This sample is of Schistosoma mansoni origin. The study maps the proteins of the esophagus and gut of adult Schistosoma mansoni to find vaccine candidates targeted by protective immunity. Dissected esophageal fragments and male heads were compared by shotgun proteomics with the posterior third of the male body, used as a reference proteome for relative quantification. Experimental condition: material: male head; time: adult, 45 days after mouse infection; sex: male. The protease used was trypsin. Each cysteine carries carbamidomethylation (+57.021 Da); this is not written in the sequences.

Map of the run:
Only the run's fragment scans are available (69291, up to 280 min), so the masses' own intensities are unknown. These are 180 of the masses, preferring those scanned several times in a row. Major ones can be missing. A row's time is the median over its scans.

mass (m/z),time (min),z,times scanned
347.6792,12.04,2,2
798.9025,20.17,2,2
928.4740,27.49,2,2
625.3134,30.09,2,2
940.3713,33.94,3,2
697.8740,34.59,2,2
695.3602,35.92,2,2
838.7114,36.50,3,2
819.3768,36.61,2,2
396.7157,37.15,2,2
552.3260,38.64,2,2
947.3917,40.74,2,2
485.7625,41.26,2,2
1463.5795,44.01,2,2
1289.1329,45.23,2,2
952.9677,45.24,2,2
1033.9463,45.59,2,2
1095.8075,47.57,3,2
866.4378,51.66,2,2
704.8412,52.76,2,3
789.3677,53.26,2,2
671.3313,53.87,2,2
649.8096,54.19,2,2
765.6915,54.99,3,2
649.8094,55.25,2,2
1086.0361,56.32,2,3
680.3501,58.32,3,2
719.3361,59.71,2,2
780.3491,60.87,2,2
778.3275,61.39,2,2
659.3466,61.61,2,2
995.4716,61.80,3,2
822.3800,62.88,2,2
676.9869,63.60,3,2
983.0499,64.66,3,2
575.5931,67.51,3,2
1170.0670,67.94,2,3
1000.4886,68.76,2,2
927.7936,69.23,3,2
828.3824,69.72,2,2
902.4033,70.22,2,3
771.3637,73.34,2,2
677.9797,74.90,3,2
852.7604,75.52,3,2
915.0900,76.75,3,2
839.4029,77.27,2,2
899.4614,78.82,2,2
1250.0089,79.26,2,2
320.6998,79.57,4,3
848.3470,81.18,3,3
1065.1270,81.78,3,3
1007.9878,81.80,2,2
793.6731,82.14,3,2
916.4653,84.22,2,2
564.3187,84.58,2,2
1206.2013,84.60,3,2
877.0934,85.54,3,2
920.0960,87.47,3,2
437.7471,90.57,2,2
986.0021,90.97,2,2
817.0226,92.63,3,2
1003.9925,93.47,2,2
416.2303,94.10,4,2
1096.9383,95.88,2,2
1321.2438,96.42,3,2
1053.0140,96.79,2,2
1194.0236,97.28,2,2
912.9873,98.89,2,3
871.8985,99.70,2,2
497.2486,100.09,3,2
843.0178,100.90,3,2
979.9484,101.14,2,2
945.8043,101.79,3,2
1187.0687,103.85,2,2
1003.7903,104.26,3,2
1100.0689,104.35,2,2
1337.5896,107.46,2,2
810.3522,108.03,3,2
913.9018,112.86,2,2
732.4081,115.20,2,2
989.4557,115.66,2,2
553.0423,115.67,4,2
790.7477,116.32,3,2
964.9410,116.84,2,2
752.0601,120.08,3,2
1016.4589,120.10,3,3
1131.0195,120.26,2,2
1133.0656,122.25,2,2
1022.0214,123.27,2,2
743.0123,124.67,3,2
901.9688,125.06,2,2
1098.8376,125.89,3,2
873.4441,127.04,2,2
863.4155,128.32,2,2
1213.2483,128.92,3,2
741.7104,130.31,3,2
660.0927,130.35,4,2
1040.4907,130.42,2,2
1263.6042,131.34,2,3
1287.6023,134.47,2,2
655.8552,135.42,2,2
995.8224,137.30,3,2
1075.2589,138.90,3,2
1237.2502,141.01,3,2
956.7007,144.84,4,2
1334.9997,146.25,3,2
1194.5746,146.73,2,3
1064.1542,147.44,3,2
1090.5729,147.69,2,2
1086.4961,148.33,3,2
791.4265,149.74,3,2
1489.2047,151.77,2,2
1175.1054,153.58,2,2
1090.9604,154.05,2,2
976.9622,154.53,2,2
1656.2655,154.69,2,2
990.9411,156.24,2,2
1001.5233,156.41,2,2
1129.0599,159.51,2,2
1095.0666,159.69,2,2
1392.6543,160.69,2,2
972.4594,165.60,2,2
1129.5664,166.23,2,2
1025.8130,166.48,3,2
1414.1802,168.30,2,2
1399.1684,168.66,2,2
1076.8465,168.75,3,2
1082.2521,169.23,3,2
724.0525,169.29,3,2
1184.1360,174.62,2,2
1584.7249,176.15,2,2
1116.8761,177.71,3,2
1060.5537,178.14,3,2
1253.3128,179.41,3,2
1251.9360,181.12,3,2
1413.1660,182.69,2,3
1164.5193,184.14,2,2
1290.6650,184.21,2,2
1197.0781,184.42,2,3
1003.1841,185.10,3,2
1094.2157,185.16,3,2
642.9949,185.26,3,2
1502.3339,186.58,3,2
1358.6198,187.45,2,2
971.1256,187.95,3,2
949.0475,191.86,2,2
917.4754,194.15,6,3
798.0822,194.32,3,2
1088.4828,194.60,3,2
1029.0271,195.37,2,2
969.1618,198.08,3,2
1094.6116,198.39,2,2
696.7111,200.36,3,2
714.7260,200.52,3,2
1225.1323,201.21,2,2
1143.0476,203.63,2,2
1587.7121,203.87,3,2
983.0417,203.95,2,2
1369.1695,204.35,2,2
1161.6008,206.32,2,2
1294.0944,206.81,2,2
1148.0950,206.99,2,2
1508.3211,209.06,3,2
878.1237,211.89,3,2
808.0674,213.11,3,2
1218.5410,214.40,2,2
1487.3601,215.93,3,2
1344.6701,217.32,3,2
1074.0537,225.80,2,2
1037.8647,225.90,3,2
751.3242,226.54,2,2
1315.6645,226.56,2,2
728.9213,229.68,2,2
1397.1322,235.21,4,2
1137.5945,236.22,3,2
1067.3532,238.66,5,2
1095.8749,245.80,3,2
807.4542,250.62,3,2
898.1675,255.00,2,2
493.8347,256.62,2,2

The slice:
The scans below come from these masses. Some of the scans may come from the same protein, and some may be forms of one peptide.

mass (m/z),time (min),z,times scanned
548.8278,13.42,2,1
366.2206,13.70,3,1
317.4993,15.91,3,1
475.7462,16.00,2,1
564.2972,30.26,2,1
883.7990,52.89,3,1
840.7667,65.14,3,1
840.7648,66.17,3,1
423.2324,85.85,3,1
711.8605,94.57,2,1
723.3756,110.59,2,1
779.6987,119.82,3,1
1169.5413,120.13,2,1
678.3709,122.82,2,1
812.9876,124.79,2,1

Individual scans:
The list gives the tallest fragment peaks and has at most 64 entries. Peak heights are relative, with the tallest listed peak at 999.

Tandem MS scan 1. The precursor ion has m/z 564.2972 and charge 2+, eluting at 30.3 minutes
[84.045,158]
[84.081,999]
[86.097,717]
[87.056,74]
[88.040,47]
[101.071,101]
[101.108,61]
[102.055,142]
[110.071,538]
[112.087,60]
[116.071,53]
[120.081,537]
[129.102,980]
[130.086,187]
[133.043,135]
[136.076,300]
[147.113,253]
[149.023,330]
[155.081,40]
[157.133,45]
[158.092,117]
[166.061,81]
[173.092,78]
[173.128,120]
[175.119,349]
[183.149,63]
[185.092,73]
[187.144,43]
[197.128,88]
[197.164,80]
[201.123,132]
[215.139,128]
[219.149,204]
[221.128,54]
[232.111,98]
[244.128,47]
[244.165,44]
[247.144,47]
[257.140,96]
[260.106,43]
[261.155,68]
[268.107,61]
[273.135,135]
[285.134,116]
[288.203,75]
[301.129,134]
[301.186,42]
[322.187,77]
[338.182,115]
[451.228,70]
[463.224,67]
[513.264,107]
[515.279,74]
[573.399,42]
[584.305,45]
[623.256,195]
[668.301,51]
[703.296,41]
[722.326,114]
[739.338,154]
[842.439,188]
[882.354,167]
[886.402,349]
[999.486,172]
Assigned peaks: {"imm E-H2O": 84.045, "imm K-NH3": 84.081, "imm L/I": 86.097, "imm N": 87.056, "a1": 101.108, "imm E": 102.055, "imm R-NH3": 112.087, "imm F": 120.081, "imm Y": 136.076, "y1-NH3": 158.092, "y1": 175.119, "y2": 338.182, "y5": 668.301, "y6": 739.338, "y7": 886.402, "y8": 999.486}
Interpretation: KLFANSEYR (near certain, 99%)

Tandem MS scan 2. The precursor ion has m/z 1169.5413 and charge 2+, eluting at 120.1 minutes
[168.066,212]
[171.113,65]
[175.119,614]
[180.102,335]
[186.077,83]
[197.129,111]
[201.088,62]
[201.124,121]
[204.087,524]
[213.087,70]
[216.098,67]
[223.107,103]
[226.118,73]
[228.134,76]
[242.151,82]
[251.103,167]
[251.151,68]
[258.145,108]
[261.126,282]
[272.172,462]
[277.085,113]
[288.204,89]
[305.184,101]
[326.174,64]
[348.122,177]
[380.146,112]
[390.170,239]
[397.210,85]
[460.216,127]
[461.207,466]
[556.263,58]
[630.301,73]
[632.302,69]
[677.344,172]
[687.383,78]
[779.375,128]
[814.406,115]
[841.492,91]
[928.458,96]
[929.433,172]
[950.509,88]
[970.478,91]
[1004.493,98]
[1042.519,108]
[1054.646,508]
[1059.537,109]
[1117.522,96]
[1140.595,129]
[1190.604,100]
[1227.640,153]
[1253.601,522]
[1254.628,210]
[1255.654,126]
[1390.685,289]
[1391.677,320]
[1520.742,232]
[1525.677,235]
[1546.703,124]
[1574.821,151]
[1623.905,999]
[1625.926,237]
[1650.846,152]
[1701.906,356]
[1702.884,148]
Assigned peaks: {"b2-CH4SO": 197.129, "y2-NH3": 201.124, "b2": 261.126, "y3": 305.184, "b3-CH4SO": 326.174, "b3": 390.170, "b4-CH4SO": 397.210, "b4": 461.207, "y7": 677.344, "y8": 814.406, "y9": 929.433, "y10": 1042.519}
Interpretation: LM[+15.9949]EAIEDYESVLN[+0.9840]HDTGVSAK (likely, 80%) / none of these (long shot, 20%)

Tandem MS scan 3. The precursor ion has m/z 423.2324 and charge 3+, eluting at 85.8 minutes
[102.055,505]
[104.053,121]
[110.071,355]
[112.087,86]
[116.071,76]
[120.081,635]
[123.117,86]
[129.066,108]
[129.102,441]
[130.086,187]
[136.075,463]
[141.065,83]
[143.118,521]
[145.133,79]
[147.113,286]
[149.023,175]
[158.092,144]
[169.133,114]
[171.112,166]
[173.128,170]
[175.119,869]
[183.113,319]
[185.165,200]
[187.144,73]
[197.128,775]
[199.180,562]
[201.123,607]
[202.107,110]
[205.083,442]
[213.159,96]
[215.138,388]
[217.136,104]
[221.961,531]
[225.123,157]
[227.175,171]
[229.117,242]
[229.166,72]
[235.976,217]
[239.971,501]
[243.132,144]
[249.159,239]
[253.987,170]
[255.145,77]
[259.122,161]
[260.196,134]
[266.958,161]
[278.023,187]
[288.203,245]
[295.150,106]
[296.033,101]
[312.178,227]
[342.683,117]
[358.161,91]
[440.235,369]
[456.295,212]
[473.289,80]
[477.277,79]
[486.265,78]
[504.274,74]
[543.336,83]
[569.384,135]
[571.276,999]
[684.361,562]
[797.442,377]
Assigned peaks: {"a1": 102.055, "imm M": 104.053, "imm H": 110.071, "imm R-NH3": 112.087, "y1-NH3": 158.092, "y1": 175.119, "a2": 215.138, "b2-H2O": 225.123, "b2": 243.132, "y2-NH3": 295.150, "y2": 312.178, "y5(2+)": 342.683, "y3": 440.235, "y8-H2O(2+)": 504.274, "y4": 571.276, "y5": 684.361, "y6": 797.442}
Interpretation: ELEVLLMQHR (near certain, 99%)

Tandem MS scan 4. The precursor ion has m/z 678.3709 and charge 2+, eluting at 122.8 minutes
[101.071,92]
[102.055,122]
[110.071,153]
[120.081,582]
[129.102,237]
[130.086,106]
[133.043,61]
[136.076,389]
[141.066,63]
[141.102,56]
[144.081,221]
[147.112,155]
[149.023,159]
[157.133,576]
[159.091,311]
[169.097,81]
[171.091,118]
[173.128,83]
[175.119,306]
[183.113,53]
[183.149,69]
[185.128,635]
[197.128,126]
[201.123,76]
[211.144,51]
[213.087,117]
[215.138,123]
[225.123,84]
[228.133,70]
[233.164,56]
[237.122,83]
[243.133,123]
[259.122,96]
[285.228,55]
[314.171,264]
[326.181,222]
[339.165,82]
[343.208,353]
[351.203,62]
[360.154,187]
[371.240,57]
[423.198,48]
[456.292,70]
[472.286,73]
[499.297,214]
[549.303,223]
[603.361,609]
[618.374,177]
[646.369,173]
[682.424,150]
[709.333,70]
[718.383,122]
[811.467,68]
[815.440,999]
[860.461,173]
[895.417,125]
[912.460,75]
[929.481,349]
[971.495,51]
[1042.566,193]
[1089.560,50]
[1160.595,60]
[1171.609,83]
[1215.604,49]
Assigned peaks: {"imm E": 102.055, "imm F": 120.081, "int(PA-CO)": 141.102, "a2": 157.133, "int(PA)": 169.097, "y1": 175.119, "int(IP-CO)": 183.149, "b2": 185.128, "int(IP)": 211.144, "int(PD)": 213.087, "int(LE-CO)": 215.138, "int(LE-H2O)": 225.123, "int(LN)": 228.133, "int(LE)": 243.133, "b3": 314.171, "y3-NH3": 326.181, "y3": 343.208, "int(PDF)": 360.154, "y4": 456.292, "y5": 603.361, "y6": 718.383, "y7": 815.440, "y8-NH3": 912.460, "y8": 929.481, "y9": 1042.566, "y10": 1171.609}
Interpretation: ALELNPDFIPAR (near certain, 99%)

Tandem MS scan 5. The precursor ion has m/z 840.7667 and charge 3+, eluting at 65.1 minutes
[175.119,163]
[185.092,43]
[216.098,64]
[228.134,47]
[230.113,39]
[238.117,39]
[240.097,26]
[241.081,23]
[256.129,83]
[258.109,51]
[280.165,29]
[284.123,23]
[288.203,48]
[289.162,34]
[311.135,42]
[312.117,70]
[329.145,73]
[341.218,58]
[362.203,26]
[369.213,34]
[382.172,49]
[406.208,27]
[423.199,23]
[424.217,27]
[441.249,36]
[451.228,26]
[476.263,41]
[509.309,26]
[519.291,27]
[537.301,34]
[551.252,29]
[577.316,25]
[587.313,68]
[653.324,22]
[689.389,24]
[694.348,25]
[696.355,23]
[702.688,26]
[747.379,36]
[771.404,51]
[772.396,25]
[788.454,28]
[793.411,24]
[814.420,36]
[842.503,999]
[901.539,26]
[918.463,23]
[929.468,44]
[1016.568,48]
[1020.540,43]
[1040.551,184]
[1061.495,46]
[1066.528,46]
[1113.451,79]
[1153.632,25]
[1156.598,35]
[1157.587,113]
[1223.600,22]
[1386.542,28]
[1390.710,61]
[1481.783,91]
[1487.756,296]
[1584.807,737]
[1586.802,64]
Assigned peaks: {"a2": 230.113, "int(APS-H2O)": 238.117, "b2-H2O": 240.097, "b2-NH3": 241.081, "int(APS)": 256.129, "b2": 258.109, "b3-H2O": 311.135, "b3-NH3": 312.117, "b3": 329.145, "y3": 362.203, "int(PSAL)": 369.213, "b4-H2O": 382.172, "int(PAPSA)": 424.217, "int(PPPVQ)": 519.291, "int(PAPSAL)": 537.301, "b6-NH3": 551.252, "y5": 587.313, "y7": 771.404, "b10-H2O": 918.463, "y9": 929.468, "y10": 1066.528, "y13": 1390.710, "y14": 1487.756, "y15": 1584.807}
Interpretation: QEAAPAPSALPPPVQHSAPSPQSQK (very likely, 90%)

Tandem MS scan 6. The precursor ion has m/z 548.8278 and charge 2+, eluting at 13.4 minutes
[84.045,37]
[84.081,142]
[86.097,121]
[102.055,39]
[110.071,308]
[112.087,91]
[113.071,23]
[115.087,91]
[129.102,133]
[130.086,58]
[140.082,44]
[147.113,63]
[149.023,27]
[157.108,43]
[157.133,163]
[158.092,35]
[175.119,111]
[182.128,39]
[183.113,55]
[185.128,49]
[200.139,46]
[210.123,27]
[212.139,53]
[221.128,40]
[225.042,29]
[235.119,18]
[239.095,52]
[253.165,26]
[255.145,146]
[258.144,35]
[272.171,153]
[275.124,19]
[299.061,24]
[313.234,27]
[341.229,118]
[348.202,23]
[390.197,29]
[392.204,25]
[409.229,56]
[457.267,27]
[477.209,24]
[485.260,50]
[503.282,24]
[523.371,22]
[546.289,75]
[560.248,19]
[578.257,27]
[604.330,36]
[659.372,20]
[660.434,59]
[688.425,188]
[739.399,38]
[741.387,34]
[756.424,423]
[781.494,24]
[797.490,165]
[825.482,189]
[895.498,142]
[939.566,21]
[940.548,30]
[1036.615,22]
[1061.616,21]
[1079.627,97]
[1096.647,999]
Assigned peaks: {"imm L/I": 86.097, "imm H": 110.071, "imm R-NH3": 112.087, "y1-H2O": 157.108, "a2": 157.133, "y1-NH3": 158.092, "y1": 175.119, "b2": 185.128, "int(HP)": 235.119, "y2-NH3": 255.145, "y2": 272.171, "int(HH)": 275.124, "a3": 313.234, "b3": 341.229, "int(PLH)": 348.202, "y3-NH3": 392.204, "y3": 409.229, "int(PLHH)": 485.260, "y4": 546.289, "y5": 659.372, "a6": 660.434, "b6": 688.425, "y6-NH3": 739.399, "y6": 756.424, "a7": 797.490, "b7": 825.482, "y7-NH3": 895.498, "precursor": 1096.647}
Interpretation: AIRPLHHPR (near certain, 99%)

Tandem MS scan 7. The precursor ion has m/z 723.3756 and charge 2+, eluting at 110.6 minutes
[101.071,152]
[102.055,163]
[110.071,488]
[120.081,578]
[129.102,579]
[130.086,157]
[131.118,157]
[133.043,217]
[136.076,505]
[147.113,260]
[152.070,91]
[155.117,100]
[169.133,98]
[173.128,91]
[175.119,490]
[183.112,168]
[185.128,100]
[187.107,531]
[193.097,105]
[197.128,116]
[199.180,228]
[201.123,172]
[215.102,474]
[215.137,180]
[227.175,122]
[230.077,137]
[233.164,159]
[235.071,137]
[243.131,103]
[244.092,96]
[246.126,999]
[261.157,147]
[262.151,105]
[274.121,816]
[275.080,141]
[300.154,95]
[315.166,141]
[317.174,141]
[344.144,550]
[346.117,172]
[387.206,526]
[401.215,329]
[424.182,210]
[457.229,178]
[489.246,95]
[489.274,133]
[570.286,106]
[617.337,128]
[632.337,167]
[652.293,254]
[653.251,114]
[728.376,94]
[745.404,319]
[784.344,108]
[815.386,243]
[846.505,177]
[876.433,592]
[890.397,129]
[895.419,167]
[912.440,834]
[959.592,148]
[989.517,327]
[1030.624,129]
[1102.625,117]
Assigned peaks: {"imm Q": 101.071, "imm E": 102.055, "y1": 175.119, "a2": 187.107, "b2": 215.102, "y2": 262.151, "int(AGVS)": 315.166, "b3": 344.144, "y4-NH3": 401.215, "b4": 457.229, "y5": 489.274, "y6": 617.337, "y8": 876.433, "y9": 989.517}
Interpretation: DVELIMQQAGVSR (near certain, 99%)
Likely co-fragmented peptide: CLLFPPNDLDNK, charge 2, m/z 723.35; its peaks: y1 147.113, y2 261.157, b2 274.121, b3 387.206, b6 728.376, y7 815.386, y8 912.440

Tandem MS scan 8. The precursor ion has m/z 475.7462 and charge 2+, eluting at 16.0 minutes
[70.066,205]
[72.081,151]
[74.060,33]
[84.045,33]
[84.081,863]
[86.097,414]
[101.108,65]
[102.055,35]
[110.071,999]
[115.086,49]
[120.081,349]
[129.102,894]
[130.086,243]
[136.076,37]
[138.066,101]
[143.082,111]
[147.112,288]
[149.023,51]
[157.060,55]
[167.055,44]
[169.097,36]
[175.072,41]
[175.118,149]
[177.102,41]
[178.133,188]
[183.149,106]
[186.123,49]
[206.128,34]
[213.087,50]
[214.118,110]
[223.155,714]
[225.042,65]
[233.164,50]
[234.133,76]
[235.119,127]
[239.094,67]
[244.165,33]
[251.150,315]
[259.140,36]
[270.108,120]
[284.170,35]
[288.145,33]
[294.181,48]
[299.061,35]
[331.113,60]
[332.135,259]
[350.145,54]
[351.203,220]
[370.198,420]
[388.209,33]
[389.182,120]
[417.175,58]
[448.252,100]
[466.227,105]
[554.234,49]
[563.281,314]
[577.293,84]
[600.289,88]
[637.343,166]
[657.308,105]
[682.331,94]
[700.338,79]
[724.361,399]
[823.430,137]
Assigned peaks: {"imm P": 70.066, "imm K-NH3": 84.081, "imm L/I": 86.097, "imm K": 101.108, "imm H": 110.071, "imm F": 120.081, "y1-H2O": 129.102, "y1-NH3": 130.086, "y1": 147.112, "int(PD)": 213.087, "a2": 223.155, "int(HP)": 235.119, "b2": 251.150, "int(PDG)": 270.108, "y2": 294.181, "int(HPD)": 350.145, "y3": 351.203, "b3-H2O": 370.198, "b3": 388.209, "int(PDGF)": 417.175, "y4": 466.227, "y5": 563.281, "b5": 600.289, "b6": 657.308, "y6-H2O": 682.331, "y6": 700.338}
Interpretation: HIHPDGFK (near certain, 99%)

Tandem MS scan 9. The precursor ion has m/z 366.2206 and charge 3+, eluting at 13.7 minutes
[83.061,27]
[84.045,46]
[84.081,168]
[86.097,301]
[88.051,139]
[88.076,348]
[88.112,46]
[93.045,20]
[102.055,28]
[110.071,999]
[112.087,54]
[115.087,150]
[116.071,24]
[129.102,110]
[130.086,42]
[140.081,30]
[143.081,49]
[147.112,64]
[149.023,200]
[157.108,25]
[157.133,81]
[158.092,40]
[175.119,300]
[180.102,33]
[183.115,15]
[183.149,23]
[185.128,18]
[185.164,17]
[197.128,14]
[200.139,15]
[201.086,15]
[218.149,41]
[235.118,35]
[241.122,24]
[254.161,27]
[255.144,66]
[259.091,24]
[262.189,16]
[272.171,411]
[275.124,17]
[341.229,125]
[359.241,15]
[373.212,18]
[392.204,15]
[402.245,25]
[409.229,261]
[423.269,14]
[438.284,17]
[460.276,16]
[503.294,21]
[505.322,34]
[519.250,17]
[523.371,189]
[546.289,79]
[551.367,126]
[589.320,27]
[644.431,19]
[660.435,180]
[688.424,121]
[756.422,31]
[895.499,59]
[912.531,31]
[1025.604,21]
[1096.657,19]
The same neutral mass as scan 6, in a different charge state and at about the same time. The peaks in common include scan 6's b2, b3, b6, y1, y2, y3, y4 and y6.
Assigned peaks: {"imm L/I": 86.097, "imm H": 110.071, "imm R-NH3": 112.087, "y1-H2O": 157.108, "a2": 157.133, "y1-NH3": 158.092, "y1": 175.119, "b2": 185.128, "int(HP)": 235.118, "y2-H2O": 254.161, "y2-NH3": 255.144, "y2": 272.171, "int(HH)": 275.124, "b3": 341.229, "y3-NH3": 392.204, "y3": 409.229, "b4": 438.284, "a5": 523.371, "y4": 546.289, "b5": 551.367, "b6": 688.424, "y6": 756.422, "y7-NH3": 895.499, "y7": 912.531, "y8": 1025.604}
Interpretation: AIRPLHHPR (near certain, 99%)

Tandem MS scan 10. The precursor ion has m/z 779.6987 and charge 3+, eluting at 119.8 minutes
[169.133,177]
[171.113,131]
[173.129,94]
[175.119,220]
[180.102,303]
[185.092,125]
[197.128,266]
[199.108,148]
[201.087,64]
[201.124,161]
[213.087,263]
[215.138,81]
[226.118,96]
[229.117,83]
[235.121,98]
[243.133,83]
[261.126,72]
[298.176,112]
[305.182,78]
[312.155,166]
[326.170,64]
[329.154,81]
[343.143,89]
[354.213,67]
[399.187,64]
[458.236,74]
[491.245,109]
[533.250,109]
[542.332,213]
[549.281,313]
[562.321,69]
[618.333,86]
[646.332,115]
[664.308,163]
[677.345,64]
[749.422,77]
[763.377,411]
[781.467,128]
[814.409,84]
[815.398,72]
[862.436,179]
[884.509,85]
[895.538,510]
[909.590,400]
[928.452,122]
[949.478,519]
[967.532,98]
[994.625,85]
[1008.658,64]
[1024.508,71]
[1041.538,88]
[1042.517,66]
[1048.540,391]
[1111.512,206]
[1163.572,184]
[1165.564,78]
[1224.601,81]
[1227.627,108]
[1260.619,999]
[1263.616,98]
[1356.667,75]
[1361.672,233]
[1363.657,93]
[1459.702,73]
Assigned peaks: {"y2-NH3": 201.124, "b2": 261.126, "y3": 305.182, "b3-CH4SO": 326.170, "y8-NH3(2+)": 399.187, "y6": 562.321, "y7": 677.345, "y8": 814.409, "y9": 928.452, "y10-NH3": 1024.508, "y10": 1041.538, "y12": 1227.627, "y13": 1356.667, "b13-CH4SO": 1459.702}
Interpretation: LM[+15.9949]EAIEDYESVLNHDTGVSAK (very likely, 90%)
Likely co-fragmented peptide: VPTPDVSVVDLTCR, charge 2, m/z 779.40; its peaks: y1 175.119, b2 197.128, b3 298.176, y4 549.281, y5 664.308, y6 763.377, y8 949.478, y9 1048.540, y10 1163.572, y11 1260.619, y12 1361.672

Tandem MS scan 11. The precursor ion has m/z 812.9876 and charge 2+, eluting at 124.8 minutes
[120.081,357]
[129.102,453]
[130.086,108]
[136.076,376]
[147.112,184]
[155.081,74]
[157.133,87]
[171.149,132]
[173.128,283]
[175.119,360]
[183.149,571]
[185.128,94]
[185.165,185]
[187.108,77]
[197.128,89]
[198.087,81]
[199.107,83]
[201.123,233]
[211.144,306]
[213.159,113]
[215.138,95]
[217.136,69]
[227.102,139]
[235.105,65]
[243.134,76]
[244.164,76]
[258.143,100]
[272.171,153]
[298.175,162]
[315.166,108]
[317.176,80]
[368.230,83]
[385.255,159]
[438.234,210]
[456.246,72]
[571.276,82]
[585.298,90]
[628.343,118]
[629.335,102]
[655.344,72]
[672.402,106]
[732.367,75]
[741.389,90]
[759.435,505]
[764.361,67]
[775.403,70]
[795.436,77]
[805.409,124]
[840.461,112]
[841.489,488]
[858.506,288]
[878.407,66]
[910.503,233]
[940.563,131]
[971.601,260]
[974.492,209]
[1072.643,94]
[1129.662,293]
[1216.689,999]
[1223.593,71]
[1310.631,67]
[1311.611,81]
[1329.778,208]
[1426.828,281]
Assigned peaks: {"a2": 171.149, "y1": 175.119, "int(LSG)": 258.143, "int(PLS)": 298.175, "y3-NH3": 368.230, "y3": 385.255, "int(PLSGT)": 456.246, "y6": 672.402, "y7": 759.435, "y8-NH3": 841.489, "y8": 858.506, "y9": 971.601, "y10": 1072.643, "y11": 1129.662, "y12": 1216.689, "y13": 1329.778, "y14": 1426.828}
Interpretation: VVPLSGTLVSSTVPIR (near certain, 99%)

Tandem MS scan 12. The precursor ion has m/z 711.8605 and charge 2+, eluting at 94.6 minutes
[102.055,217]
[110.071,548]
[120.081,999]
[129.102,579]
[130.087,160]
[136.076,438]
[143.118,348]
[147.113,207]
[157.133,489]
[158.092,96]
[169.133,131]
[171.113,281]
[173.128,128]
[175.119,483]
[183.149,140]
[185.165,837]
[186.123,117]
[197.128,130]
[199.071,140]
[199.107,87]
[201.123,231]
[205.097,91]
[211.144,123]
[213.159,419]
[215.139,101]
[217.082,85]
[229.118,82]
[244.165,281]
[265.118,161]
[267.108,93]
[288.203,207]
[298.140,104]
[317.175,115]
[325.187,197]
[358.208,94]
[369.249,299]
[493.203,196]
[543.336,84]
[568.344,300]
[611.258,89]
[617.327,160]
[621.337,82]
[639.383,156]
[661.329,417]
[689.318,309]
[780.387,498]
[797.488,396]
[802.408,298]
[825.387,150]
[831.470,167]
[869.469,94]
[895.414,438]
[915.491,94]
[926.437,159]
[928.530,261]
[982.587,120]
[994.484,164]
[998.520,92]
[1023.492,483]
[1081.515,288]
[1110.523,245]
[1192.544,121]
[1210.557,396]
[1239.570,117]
Assigned peaks: {"imm E": 102.055, "imm Y": 136.076, "y1-NH3": 158.092, "y1": 175.119, "a2": 185.165, "b2": 213.159, "y2": 288.203, "y5": 617.327, "y6": 780.387, "y7": 895.414, "y8": 994.484, "y9": 1081.515, "y10-H2O": 1192.544, "y10": 1210.557}
Interpretation: LVESVDYAEELR (near certain, 99%)
Likely co-fragmented peptide: ALESPTLTCFER, charge 2, m/z 712.35; its peaks: y4 611.258, y6 825.387, y7 926.437, y8 1023.492, y9 1110.523, y10 1239.570

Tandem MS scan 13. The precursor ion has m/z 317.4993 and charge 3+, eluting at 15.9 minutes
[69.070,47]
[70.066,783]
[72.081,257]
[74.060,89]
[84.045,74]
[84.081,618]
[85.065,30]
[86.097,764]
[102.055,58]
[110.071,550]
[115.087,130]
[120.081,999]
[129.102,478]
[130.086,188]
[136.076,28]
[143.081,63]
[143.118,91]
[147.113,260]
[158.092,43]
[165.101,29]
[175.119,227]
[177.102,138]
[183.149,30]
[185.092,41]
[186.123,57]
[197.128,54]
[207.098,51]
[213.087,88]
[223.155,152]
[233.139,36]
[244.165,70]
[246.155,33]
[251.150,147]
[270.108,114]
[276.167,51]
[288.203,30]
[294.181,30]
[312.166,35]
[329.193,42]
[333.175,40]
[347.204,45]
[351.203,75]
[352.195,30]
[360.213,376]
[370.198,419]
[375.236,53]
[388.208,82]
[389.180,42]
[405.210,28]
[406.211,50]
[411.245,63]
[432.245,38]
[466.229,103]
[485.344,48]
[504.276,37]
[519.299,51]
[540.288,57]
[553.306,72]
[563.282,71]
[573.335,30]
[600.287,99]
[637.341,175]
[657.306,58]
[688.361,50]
The same neutral mass as scan 8, in a different charge state and at about the same time. The peaks in common include that scan's b3, b5, b6, y1, y2, y3, y4 and y5.
Assigned peaks: {"imm P": 70.066, "y1(2+)": 74.060, "imm K-NH3": 84.081, "imm L/I": 86.097, "imm H": 110.071, "imm F": 120.081, "y1-H2O": 129.102, "y1-NH3": 130.086, "y1": 147.113, "int(PD-CO)": 185.092, "int(PD)": 213.087, "a2": 223.155, "b2-H2O": 233.139, "b2": 251.150, "int(PDG)": 270.108, "y2": 294.181, "y3": 351.203, "a3": 360.213, "b3-H2O": 370.198, "b3": 388.208, "y4": 466.229, "y5": 563.282, "b5": 600.287, "b6": 657.306}
Interpretation: HIHPDGFK (near certain, 99%)

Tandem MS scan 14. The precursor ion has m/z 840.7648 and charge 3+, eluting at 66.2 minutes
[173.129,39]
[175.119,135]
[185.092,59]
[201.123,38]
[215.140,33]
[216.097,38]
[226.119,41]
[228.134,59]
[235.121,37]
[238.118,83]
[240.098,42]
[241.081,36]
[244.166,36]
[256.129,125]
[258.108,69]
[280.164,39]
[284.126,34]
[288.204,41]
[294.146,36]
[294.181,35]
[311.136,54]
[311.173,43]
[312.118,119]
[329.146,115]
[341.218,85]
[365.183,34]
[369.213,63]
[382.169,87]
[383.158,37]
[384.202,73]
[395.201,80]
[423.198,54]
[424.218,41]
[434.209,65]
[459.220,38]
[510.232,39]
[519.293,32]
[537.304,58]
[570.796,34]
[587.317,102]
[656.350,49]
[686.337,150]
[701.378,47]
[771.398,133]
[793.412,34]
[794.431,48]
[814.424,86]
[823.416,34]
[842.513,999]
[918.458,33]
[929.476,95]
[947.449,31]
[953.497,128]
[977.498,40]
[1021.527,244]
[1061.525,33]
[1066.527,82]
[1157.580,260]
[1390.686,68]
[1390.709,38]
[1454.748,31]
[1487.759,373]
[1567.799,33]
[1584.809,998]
Same precursor as scan 5. Shared peaks include scan 5's b3, y5, y7, y9, y10, y13, y14 and y15.
Assigned peaks: {"int(APS-H2O)": 238.118, "b2-H2O": 240.098, "b2-NH3": 241.081, "int(APS)": 256.129, "b2": 258.108, "int(PPV)": 294.181, "b3-H2O": 311.136, "int(AAPA)": 311.173, "b3-NH3": 312.118, "b3": 329.146, "int(PSAL)": 369.213, "b4-H2O": 382.169, "b4-NH3": 383.158, "int(PAPSA)": 424.218, "int(PPPVQ)": 519.293, "int(PAPSAL)": 537.304, "y5": 587.317, "int(PPPVQH)": 656.350, "y7": 771.398, "b10-H2O": 918.458, "y9": 929.476, "y10": 1066.527, "y13": 1390.709, "b15": 1454.748, "y14": 1487.759, "y15-NH3": 1567.799, "y15": 1584.809}
Interpretation: QEAAPAPSALPPPVQHSAPSPQSQK (very likely, 90%)

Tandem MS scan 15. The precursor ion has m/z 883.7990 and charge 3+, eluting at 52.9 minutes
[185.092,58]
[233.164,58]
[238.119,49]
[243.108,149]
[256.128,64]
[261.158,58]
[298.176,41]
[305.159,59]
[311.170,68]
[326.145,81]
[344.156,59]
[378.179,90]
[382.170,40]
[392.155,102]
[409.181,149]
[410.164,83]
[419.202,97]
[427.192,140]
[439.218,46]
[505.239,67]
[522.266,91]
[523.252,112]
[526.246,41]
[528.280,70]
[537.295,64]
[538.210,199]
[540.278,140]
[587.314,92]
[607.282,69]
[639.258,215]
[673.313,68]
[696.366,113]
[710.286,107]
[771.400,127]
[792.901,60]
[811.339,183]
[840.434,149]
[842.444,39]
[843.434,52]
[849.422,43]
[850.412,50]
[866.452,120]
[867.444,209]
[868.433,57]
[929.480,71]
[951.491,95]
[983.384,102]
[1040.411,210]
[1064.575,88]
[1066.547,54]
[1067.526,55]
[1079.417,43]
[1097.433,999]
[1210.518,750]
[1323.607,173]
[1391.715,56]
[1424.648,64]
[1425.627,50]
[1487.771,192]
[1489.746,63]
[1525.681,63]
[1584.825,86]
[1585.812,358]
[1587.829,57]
Assigned peaks: {"b3-NH3(2+)": 185.092, "b5-NH3(2+)": 256.128, "b5": 528.280, "y5": 587.314, "b7": 696.366, "y7": 771.400, "y15(2+)": 792.901, "y16-H2O(2+)": 840.434, "y8": 842.444, "y9": 929.480, "b10": 951.491, "b11": 1064.575, "y10": 1066.547, "y14": 1487.771, "y15": 1584.825}
Interpretation: KQEAAPAPSALPPPVQHSAPSPQSQK selected as M+1 (very likely, 90%)

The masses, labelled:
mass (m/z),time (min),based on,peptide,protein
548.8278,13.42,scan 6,AIRPLHHPR,60S ribosomal protein L32 (A0A5K4F7C5)
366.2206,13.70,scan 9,AIRPLHHPR,60S ribosomal protein L32 (A0A5K4F7C5)
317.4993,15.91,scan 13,HIHPDGFK,60S ribosomal protein L32 (A0A5K4F7C5)
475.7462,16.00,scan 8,HIHPDGFK,60S ribosomal protein L32 (A0A5K4F7C5)
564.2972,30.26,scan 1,KLFANSEYR,"Putative DNAj (Hsp40) homolog, subfamily C, member (G4V985)"
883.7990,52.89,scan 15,KQEAAPAPSALPPPVQHSAPSPQSQK selected as M+1,"Synaptobrevin, putative/Pfam:PF00957 (A0A3Q0KKK3)"
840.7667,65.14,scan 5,QEAAPAPSALPPPVQHSAPSPQSQK,"Synaptobrevin, putative/Pfam:PF00957 (A0A3Q0KKK3)"
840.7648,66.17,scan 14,QEAAPAPSALPPPVQHSAPSPQSQK,"Synaptobrevin, putative/Pfam:PF00957 (A0A3Q0KKK3)"
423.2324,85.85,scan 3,ELEVLLMQHR,60S ribosomal protein L32 (A0A5K4F7C5)
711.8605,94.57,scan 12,LVESVDYAEELR,"Putative DNAj (Hsp40) homolog, subfamily C, member (G4V985)"
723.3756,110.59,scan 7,DVELIMQQAGVSR,Putative nascent polypeptide associated complex alpha subunit (Nac alpha) (G4VGM8)
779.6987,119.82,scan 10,LM[+15.9949]EAIEDYESVLNHDTGVSAK,"Putative DNAj (Hsp40) homolog, subfamily C, member (G4V985)"
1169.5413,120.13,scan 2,LM[+15.9949]EAIEDYESVLN[+0.9840]HDTGVSAK (uncertain),"Putative DNAj (Hsp40) homolog, subfamily C, member (G4V985), if the peptide is right"
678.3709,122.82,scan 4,ALELNPDFIPAR,"Putative DNAj (Hsp40) homolog, subfamily C, member (G4V985)"
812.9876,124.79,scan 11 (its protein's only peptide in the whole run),VVPLSGTLVSSTVPIR,Putative sugar transporter (A0A3Q0KSV1) (rests on one peptide)

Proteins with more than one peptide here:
- Scans 1, 4, 10 and 12: 4 peptides of Putative DNAj (Hsp40) homolog, subfamily C, member (G4V985). These scans cover residues 90-101, 114-134, 150-158 and 167-178 of its 486 residues. Scan 2 may belong here too.
- Scans 3, 6, 8, 9 and 13: 3 peptides of 60S ribosomal protein L32 (A0A5K4F7C5). These scans cover residues 2-10, 67-74 and 83-92 of its 134 residues.
- Scans 5, 14 and 15: 2 peptides of Synaptobrevin, putative/Pfam:PF00957 (A0A3Q0KKK3). These scans cover residues 111-136 of its 159 residues.